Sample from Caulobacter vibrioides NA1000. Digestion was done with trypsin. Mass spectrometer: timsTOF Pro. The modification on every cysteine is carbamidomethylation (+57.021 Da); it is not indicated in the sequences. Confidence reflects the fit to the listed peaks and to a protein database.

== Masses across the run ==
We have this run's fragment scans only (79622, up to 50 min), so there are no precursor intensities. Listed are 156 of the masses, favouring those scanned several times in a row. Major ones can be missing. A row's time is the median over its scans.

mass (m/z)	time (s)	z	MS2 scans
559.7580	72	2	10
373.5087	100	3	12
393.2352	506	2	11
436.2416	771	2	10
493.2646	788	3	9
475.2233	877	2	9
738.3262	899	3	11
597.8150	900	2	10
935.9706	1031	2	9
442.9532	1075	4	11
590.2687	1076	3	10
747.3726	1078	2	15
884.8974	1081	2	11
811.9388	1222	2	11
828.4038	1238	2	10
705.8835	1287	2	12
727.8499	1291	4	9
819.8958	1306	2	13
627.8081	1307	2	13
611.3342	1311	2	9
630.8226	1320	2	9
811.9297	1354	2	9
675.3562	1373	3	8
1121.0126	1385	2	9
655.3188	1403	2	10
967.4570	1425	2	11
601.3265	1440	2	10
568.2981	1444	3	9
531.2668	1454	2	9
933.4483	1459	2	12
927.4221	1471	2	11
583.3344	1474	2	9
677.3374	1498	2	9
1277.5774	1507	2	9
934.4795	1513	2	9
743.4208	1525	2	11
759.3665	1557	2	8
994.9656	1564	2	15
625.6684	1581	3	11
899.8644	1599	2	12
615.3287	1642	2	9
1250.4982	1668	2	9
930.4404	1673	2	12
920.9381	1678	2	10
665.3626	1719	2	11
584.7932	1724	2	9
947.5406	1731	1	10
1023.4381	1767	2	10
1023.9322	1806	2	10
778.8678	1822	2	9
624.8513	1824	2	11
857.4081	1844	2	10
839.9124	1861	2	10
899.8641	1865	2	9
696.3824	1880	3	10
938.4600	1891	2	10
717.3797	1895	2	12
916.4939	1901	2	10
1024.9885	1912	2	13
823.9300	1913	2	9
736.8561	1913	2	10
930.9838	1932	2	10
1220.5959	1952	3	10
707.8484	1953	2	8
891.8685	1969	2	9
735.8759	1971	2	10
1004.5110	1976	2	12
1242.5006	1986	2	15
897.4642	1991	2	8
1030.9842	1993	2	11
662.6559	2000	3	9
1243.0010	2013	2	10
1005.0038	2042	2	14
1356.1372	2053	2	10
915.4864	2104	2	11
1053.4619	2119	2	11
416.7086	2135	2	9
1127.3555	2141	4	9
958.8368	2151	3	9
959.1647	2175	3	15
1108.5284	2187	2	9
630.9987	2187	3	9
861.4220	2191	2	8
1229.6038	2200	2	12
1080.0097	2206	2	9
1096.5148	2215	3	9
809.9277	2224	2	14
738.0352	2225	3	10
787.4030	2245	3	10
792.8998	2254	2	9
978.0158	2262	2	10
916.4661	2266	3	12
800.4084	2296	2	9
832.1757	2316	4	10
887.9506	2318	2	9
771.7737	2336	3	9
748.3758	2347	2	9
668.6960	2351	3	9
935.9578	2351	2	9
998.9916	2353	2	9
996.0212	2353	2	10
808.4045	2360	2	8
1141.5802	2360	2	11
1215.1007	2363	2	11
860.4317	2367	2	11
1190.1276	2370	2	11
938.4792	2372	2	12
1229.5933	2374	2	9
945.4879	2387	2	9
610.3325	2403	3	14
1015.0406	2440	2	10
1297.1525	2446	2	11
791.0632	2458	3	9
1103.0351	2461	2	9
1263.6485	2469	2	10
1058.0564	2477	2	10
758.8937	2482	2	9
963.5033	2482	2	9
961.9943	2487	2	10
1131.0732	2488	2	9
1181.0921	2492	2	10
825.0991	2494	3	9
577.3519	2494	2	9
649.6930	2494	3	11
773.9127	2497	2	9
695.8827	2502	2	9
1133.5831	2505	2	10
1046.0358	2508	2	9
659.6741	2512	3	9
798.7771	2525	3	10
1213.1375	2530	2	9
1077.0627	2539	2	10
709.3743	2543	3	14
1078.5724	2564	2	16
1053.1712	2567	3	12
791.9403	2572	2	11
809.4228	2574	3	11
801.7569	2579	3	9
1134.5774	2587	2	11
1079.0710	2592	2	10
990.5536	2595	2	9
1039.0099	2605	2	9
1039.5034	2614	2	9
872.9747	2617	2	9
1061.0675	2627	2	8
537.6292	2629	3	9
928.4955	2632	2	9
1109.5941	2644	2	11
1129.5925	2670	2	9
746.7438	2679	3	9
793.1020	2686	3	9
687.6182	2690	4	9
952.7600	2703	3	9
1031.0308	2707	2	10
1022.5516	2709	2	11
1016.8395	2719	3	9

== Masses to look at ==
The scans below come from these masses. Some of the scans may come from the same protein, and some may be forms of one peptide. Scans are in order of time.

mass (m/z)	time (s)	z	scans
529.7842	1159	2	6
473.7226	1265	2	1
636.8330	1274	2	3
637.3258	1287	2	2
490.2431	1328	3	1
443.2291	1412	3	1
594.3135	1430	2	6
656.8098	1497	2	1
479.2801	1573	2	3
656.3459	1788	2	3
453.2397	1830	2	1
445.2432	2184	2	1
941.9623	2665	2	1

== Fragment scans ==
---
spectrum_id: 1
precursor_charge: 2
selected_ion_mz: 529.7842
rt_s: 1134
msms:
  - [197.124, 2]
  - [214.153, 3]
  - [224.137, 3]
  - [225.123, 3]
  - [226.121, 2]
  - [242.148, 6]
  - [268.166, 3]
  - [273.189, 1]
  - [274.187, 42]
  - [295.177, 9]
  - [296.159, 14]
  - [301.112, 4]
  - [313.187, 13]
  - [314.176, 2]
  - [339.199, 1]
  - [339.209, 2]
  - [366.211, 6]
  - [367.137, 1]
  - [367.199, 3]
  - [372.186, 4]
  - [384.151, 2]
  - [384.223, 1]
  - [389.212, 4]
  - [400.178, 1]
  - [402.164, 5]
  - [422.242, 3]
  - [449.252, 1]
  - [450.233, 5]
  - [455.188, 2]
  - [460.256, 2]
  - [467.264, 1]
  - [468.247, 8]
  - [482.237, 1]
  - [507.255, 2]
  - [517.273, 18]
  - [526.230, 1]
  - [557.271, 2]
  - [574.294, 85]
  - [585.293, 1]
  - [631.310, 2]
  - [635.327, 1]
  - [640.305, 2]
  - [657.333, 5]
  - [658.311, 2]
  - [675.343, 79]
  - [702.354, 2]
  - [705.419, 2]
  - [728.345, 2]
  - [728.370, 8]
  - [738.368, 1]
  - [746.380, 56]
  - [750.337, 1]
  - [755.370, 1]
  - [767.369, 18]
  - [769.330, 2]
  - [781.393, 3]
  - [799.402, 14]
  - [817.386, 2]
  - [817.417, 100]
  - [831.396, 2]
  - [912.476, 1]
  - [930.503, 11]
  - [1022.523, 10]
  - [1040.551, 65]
Annotation:
274.187	y2 +VR
389.212	y3 +D
460.256	y4 +A
517.273	y5 +G
574.294	y6 +G
675.343	y7 +T
746.380	y8 +A
817.417	y9 +A
930.503	y10 +L
242.148	b2 +QL
313.187	b3 +A
384.223	b4 +A
372.186	y3-17
557.271	y6-17
657.333	y7-18
658.311	y7-17
728.370	y8-18
799.402	y9-18
224.137	b2-18
225.123	b2-17
295.177	b3-18
296.159	b3-17
366.211	b4-18
367.199	b4-17
467.264	b5-18
468.247	b5-17
767.369	b9-18
214.153	a2
301.112	internal-GGAD
Suggested sequence: QLAATGGADVR, 99%
From: Arginine biosynthesis bifunctional protein ArgJ (argJ, Q9A3Y4)

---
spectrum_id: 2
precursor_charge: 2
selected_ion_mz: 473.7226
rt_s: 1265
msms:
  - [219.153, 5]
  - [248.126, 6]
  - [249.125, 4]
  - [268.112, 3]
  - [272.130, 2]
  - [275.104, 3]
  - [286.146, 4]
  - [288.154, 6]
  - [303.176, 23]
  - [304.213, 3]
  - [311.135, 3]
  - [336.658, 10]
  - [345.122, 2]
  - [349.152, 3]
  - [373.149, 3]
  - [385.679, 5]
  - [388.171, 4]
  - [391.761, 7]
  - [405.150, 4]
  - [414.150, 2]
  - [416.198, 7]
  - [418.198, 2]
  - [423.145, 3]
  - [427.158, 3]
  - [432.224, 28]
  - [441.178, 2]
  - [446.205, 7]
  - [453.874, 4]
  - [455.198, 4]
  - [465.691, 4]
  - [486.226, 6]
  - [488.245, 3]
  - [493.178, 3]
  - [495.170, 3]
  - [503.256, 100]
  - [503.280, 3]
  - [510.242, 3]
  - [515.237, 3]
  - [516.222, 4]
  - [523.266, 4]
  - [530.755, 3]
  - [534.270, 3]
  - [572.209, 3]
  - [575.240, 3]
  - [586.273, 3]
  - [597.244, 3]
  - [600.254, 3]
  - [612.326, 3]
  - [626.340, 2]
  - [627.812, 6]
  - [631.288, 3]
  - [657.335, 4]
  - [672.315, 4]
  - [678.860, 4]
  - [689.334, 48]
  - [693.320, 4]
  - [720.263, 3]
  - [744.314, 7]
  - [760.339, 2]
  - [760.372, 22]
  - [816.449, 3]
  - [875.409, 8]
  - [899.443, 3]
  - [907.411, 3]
Annotation:
303.176	y3 +AGR
432.224	y4 +E
503.256	y5 +A
689.334	y6 +W
760.372	y7 +A
486.226	y5-17
336.658	y6-17^2
373.149	internal-DAW
Suggested sequence: ADAWAEAGR, 99%
From: Arginine biosynthesis bifunctional protein ArgJ (argJ, Q9A3Y4)

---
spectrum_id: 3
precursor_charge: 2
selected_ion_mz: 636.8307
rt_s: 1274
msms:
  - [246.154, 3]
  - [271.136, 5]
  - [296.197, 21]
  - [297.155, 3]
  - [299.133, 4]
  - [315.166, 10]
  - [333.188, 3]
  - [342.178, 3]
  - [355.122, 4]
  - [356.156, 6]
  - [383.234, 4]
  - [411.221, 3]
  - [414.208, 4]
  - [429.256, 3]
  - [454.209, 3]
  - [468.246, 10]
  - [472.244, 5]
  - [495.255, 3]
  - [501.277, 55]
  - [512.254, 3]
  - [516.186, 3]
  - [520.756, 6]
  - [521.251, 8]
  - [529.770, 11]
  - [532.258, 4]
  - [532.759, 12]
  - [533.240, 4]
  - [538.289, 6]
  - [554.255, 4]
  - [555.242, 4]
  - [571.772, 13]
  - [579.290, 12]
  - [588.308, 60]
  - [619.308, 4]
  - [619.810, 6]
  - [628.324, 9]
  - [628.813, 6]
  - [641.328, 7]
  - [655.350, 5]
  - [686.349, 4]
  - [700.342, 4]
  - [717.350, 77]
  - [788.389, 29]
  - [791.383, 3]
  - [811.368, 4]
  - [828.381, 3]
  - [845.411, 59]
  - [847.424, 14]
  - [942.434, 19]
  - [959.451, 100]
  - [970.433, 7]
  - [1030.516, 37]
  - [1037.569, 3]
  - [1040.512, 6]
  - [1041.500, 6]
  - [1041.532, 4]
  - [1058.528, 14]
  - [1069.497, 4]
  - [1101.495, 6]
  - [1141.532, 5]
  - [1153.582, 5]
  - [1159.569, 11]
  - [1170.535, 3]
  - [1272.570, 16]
Annotation:
246.154	y2 +AR
333.188	y3 +S
501.277	y5 +PA
588.308	y6 +S
717.350	y7 +E
788.389	y8 +A
845.411	y9 +G
959.451	y10 +N
1058.528	y11 +V
529.770	y11^2
1159.569	y12 +T
828.381	y9-17
414.208	y9-18^2
942.434	y10-17
1040.512	y11-18
1041.500	y11-17
520.756	y11-18^2
521.251	y11-17^2
571.772	y12-17^2
296.197	b3-18
411.221	b4-17
468.246	b5-17
297.155	internal-TVN-18
315.166	internal-TVN
342.178	internal-VNGA
Suggested sequence: ITVNGAESPASAR, 99%
From: Arginine biosynthesis bifunctional protein ArgJ (argJ, Q9A3Y4)

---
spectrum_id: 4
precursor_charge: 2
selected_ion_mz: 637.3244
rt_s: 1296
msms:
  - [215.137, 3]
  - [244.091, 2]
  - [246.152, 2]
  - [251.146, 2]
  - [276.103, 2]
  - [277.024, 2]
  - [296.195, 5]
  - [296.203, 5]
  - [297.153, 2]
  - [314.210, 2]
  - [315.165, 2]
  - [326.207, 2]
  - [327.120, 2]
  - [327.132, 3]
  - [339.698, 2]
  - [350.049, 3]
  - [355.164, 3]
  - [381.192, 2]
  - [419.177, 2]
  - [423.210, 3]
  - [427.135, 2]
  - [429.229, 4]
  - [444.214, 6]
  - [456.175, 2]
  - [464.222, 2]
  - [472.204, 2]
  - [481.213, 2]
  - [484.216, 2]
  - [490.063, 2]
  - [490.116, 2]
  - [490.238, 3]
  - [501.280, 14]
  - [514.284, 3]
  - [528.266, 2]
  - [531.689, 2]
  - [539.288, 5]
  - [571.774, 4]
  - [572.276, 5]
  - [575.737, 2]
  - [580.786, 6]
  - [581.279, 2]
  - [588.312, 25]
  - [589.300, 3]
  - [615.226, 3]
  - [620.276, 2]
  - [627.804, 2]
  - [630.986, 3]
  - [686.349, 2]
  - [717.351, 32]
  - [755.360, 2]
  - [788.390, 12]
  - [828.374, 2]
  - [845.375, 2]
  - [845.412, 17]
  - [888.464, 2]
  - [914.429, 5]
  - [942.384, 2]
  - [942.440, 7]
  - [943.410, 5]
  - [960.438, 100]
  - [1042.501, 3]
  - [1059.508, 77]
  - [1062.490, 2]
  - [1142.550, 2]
Against scan 3, this peptide measures about 0.99 Da heavier. The peaks in common include that scan's y2, y5, y6, y7, y8 and y9. Shifted by that mass: that scan's y10 to 960.438, y11 to 1059.508.
Annotation:
246.152	y2 +AR
501.280	y5 +PAS
588.312	y6 +S
717.351	y7 +E
788.390	y8 +A
845.412	y9 +G
423.210	y9^2
960.438	y10 +N[Deamidated]
1059.508	y11 +V
580.786	y12^2 +T
215.137	b2 +IT
314.210	b3 +V
429.229	b4 +N[Deamidated]
686.349	b7 +GAE
828.374	y9-17
942.440	y10-18
943.410	y10-17
472.204	y10-17^2
1042.501	y11-17
1142.550	y12-18
571.774	y12-18^2
572.276	y12-17^2
296.195	b3-18
539.288	b6-18
755.360	b8-18
244.091	internal-N[Deamidated]GA
Suggested sequence: ITVN[Deamidated]GAESPASAR, 99%
From: Arginine biosynthesis bifunctional protein ArgJ (argJ, Q9A3Y4)

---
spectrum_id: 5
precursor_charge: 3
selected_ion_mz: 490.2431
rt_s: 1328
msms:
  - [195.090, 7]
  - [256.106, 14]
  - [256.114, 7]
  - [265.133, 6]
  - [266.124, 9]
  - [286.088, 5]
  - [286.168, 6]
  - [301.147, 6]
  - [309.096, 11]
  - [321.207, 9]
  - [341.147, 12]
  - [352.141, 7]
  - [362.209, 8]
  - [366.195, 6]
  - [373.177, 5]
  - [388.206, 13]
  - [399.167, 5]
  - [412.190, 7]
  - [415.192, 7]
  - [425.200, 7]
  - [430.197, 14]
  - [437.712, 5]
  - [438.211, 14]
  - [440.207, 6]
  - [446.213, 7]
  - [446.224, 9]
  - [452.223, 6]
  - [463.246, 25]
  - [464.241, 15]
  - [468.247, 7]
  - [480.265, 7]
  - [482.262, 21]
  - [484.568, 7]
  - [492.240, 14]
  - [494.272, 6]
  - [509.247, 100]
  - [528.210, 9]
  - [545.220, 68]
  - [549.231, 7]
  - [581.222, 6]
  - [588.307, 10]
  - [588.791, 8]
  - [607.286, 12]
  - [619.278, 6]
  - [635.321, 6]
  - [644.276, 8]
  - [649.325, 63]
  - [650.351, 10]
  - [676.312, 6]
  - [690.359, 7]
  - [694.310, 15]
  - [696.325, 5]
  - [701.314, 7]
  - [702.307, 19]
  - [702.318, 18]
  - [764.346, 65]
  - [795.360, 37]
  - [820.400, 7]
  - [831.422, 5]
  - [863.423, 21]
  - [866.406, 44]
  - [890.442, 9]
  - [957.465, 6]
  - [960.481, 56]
Annotation:
463.246	y3 +CKR
649.325	y4 +W
764.346	y5 +D
863.423	y6 +V
960.481	y7 +P
195.090	b2 +HG
438.211	b5 +VGS
509.247	b6 +A
820.400	b9 +PVD
446.213	y3-17
484.568	p-17^3
Suggested sequence: HGVGSAPVDWCKR, 99%
From: Arginine biosynthesis bifunctional protein ArgJ (argJ, Q9A3Y4)

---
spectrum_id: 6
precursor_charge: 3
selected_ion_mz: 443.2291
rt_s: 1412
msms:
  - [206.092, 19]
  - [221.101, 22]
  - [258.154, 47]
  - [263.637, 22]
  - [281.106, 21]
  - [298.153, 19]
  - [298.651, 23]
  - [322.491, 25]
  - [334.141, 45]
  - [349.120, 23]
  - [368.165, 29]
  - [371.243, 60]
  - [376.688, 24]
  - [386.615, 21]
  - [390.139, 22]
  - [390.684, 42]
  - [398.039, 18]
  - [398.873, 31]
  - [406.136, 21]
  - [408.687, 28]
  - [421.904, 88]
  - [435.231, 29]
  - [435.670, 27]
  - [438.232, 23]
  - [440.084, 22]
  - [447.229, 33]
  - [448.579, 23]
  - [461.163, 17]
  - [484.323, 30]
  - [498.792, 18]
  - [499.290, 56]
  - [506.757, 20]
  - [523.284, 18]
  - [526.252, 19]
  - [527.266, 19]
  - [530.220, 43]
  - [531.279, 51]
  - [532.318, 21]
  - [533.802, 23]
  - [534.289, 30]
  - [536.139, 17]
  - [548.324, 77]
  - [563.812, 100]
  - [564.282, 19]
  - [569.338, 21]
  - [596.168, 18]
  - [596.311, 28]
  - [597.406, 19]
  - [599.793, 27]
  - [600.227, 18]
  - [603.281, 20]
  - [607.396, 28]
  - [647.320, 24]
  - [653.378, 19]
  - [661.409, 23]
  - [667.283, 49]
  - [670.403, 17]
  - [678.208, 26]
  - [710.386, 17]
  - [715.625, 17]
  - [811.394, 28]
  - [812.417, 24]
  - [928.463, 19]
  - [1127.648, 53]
Annotation:
548.324	y4
661.409	y5 +L
667.283	b5
334.141	b5^2
390.684	b6^2 +L
447.229	b7^2 +L
258.154	y2-64
371.243	y3-64
484.323	y4-64
597.406	y5-64
Suggested sequence: HEREDLLLM[Oxidation]R, 90%
From: Arginine biosynthesis bifunctional protein ArgJ (argJ, Q9A3Y4)

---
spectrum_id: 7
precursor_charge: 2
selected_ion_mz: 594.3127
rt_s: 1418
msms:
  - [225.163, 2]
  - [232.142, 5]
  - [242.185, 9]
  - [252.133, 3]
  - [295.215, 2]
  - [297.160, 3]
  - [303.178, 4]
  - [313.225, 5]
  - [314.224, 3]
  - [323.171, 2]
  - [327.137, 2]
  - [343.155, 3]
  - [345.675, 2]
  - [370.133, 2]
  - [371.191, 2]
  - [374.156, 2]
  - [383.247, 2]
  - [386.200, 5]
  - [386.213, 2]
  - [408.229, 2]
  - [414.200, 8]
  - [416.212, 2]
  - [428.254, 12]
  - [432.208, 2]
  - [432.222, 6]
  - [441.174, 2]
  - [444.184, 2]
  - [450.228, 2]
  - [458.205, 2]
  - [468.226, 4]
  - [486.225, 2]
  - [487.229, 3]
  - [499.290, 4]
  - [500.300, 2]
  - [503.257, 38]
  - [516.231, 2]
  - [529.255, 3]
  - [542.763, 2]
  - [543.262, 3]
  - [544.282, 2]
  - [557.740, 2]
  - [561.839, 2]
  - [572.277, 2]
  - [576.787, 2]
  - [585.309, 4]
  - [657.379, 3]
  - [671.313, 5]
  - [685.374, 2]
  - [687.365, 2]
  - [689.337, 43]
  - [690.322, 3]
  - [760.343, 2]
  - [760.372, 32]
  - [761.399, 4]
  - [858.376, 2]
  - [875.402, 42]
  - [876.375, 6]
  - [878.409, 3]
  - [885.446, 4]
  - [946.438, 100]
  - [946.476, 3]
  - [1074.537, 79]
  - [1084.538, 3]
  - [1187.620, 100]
Against scan 2, the neutral mass is about 241.18 Da heavier. Shared peaks include that scan's y3, y4, y5, y6 and y7.
Annotation:
232.142	y2 +GR
303.178	y3 +A
432.222	y4 +E
503.257	y5 +A
252.133	y5^2
689.337	y6 +W
760.372	y7 +A
875.402	y8 +D
946.438	y9 +A
1074.537	y10 +K
242.185	b2 +LK
313.225	b3 +A
428.254	b4 +D
499.290	b5 +A
685.374	b6 +W
885.446	b8 +AE
486.225	y5-17
858.376	y8-17
529.255	y10-17^2
225.163	b2-17
295.215	b3-18
585.309	p-18^2
1187.620	p
458.205	internal-AWAE
Suggested sequence: LKADAWAEAGR, 99%
From: Arginine biosynthesis bifunctional protein ArgJ (argJ, Q9A3Y4)

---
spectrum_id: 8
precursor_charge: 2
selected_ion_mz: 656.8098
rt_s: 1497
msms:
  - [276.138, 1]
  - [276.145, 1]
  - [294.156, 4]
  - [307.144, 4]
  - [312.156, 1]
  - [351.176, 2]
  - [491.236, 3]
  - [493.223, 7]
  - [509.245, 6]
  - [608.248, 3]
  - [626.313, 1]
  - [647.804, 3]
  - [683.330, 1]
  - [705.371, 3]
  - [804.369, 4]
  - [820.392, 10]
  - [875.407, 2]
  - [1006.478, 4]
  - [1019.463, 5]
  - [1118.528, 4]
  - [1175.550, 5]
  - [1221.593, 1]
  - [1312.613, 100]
Against scan 5, the neutral mass is about 156.10 Da lighter. Shared peaks include scan 5's b6 and b9. Moved by the same mass: scan 5's y3 to 307.144 (y2 here), y4 to 493.223 (y3 here), y5 to 608.248 (y4 here), y7 to 804.369 (y6 here).
Annotation:
307.144	y2 +CK
493.223	y3 +W
608.248	y4 +D
804.369	y6 +PV
875.407	y7 +A
1019.463	y9 +GS
1118.528	y10 +V
1175.550	y11 +G
294.156	b3 +HGV
351.176	b4 +G
509.245	b6 +SA
705.371	b8 +PV
820.392	b9 +D
1006.478	b10 +W
276.145	b3-18
491.236	b6-18
647.804	p-18^2
1312.613	p
312.156	internal-PVD
Suggested sequence: HGVGSAPVDWCK, 99%
From: Arginine biosynthesis bifunctional protein ArgJ (argJ, Q9A3Y4)

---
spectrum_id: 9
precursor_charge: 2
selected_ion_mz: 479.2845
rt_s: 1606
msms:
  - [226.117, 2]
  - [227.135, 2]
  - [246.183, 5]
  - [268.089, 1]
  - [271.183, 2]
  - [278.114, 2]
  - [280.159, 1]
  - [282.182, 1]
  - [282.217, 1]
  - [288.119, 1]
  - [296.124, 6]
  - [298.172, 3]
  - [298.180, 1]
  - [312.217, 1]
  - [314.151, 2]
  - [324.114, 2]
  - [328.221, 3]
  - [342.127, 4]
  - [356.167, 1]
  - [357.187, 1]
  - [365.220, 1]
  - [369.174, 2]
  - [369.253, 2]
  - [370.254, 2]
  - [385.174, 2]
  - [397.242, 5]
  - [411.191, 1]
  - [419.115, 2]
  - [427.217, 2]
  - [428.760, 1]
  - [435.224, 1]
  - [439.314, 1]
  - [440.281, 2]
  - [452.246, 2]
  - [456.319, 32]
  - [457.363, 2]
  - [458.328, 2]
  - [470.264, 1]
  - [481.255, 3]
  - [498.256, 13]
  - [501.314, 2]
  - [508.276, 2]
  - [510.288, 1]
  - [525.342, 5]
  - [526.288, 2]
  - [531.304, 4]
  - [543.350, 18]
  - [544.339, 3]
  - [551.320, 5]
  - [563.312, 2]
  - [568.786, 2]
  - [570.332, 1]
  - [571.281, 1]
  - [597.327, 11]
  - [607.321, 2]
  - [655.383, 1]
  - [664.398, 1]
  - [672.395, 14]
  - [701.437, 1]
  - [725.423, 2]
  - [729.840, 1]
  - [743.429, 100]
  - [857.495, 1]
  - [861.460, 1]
Annotation:
246.183	y2 +VK
456.319	y4 +PL
543.350	y5 +S
672.395	y6 +E
743.429	y7 +A
428.760	y8^2 +I
525.342	y5-18
725.423	y7-18
288.119	internal-AES
385.174	internal-AESP
397.242	internal-SPLV
427.217	internal-ESPL
Suggested sequence: TIAESPLVK, 99%
From: Arginine biosynthesis bifunctional protein ArgJ (argJ, Q9A3Y4)

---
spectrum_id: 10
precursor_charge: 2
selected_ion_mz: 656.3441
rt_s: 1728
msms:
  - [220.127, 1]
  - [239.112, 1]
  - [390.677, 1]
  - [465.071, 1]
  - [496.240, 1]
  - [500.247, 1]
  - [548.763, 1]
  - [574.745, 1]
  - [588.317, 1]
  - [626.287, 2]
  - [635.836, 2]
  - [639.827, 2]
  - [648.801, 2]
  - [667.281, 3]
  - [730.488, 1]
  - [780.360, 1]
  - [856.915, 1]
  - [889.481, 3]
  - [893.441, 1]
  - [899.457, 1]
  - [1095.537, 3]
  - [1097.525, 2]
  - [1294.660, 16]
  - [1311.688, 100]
Annotation:
889.481	y7
667.281	b5
780.360	b6 +L
893.441	b7 +L
239.112	a2
1311.688	p
Suggested sequence: HEREDLLLMR, 90%
From: Arginine biosynthesis bifunctional protein ArgJ (argJ, Q9A3Y4)

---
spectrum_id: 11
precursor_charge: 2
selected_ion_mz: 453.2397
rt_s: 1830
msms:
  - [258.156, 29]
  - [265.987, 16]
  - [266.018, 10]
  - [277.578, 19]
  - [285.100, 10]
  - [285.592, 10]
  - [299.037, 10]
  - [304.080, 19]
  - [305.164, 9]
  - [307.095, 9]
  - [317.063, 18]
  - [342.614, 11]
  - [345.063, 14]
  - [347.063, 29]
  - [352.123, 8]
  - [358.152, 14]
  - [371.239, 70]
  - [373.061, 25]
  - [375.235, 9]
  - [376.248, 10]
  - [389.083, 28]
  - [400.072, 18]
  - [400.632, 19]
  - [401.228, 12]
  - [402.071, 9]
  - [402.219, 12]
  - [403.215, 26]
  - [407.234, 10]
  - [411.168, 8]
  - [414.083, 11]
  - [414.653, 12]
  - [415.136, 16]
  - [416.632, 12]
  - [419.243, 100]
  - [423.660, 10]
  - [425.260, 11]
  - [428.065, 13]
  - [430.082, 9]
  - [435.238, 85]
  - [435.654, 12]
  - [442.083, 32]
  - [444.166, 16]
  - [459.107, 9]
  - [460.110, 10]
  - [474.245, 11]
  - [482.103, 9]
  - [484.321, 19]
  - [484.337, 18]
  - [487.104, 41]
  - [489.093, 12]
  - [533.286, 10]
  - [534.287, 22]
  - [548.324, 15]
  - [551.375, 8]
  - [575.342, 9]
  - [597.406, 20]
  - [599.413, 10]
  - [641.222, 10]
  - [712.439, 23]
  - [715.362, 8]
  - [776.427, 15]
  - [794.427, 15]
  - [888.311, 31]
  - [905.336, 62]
Annotation:
435.238	y3 +LM[Oxidation]R
548.324	y4 +L
776.427	y6 +DL
258.156	y2-64
371.239	y3-64
484.321	y4-64
597.406	y5-64
712.439	y6-64
Suggested sequence: EDLLLM[Oxidation]R, 90%
From: Arginine biosynthesis bifunctional protein ArgJ (argJ, Q9A3Y4)

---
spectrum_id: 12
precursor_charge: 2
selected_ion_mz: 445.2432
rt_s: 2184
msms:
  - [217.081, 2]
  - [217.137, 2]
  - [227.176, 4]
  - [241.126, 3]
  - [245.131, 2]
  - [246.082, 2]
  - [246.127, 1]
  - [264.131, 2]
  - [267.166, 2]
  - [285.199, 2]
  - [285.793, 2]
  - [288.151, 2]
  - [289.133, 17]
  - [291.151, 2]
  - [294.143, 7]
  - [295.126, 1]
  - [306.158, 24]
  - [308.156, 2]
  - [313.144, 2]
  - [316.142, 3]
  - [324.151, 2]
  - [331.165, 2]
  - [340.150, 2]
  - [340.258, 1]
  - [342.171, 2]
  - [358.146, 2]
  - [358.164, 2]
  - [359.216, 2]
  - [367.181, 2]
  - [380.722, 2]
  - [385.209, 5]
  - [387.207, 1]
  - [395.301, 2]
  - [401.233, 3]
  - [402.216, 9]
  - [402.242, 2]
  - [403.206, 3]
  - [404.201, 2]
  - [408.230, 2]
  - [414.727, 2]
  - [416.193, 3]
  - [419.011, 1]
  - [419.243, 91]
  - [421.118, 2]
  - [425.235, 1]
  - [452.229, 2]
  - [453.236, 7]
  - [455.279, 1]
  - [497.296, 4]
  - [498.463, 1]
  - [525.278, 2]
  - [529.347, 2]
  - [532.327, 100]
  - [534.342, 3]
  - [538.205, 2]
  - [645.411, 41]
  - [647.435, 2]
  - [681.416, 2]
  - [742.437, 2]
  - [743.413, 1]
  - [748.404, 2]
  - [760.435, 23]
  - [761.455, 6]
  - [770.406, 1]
Relative to scan 11, this peptide measures about 15.99 Da lighter. Moved by the same mass: that scan's y3 to 419.243, y4 to 532.327, y6 to 760.435.
Annotation:
306.158	y2 +MR
419.243	y3 +L
532.327	y4 +L
645.411	y5 +L
760.435	y6 +D
380.722	y6^2
358.164	b3 +EDL
289.133	y2-17
401.233	y3-18
402.216	y3-17
743.413	y6-17
340.150	b3-18
453.236	b4-18
217.081	a2
217.137	internal-LM-28
227.176	internal-LL
245.131	internal-LM
340.258	internal-LLL
Suggested sequence: EDLLLMR, 99%
From: Arginine biosynthesis bifunctional protein ArgJ (argJ, Q9A3Y4)

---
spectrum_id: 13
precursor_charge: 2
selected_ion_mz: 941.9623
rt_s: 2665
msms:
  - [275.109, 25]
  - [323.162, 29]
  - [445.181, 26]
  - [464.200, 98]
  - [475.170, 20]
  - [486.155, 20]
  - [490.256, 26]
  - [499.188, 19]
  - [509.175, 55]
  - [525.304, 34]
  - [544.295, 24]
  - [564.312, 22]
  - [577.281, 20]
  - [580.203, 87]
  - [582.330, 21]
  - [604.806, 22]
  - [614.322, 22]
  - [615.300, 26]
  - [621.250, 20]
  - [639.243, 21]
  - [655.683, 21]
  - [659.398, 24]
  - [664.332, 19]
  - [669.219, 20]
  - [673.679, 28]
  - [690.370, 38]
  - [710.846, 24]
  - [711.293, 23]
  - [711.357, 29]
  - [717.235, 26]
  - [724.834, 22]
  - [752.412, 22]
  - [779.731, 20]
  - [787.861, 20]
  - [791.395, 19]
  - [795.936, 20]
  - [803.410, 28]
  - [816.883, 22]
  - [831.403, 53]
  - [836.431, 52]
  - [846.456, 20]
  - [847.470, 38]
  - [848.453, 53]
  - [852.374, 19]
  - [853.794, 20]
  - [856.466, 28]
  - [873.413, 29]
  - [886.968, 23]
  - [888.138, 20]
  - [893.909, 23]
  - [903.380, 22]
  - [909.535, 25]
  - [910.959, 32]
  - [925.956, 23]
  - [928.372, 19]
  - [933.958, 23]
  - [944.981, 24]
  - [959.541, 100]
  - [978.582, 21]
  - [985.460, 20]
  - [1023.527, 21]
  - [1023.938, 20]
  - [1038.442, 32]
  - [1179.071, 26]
Annotation:
464.200	y4
577.281	y5 +L
690.370	y6 +I
846.456	y8 +GV
959.541	y9 +I
509.175	b4
580.203	b5 +A
Suggested sequence: DVM[Oxidation]M[Oxidation]ASTGVIGVILDDSK, 90%
From: Arginine biosynthesis bifunctional protein ArgJ (argJ, Q9A3Y4)

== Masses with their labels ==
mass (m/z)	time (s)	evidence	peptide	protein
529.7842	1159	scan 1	QLAATGGADVR	argJ
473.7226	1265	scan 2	ADAWAEAGR	argJ
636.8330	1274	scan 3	ITVNGAESPASAR	argJ
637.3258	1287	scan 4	ITVN[Deamidated]GAESPASAR	argJ
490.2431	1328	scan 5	HGVGSAPVDWCKR	argJ
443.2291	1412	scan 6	HEREDLLLM[Oxidation]R	argJ
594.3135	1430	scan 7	LKADAWAEAGR	argJ
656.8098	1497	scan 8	HGVGSAPVDWCK	argJ
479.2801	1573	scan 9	TIAESPLVK	argJ
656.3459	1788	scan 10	HEREDLLLMR	argJ
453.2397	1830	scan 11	EDLLLM[Oxidation]R	argJ
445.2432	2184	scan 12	EDLLLMR	argJ
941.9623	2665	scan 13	DVM[Oxidation]M[Oxidation]ASTGVIGVILDDSK	argJ

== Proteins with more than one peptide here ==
- Scans 1, 2, 3, 4, 5, 6, 7, 8, 9, 10, 11, 12 and 13: 10 peptides of Arginine biosynthesis bifunctional protein ArgJ (argJ, Q9A3Y4). These scans cover residues 24-33, 47-70, 108-125, 137-147, 283-295 and 300-308 of its 403 residues.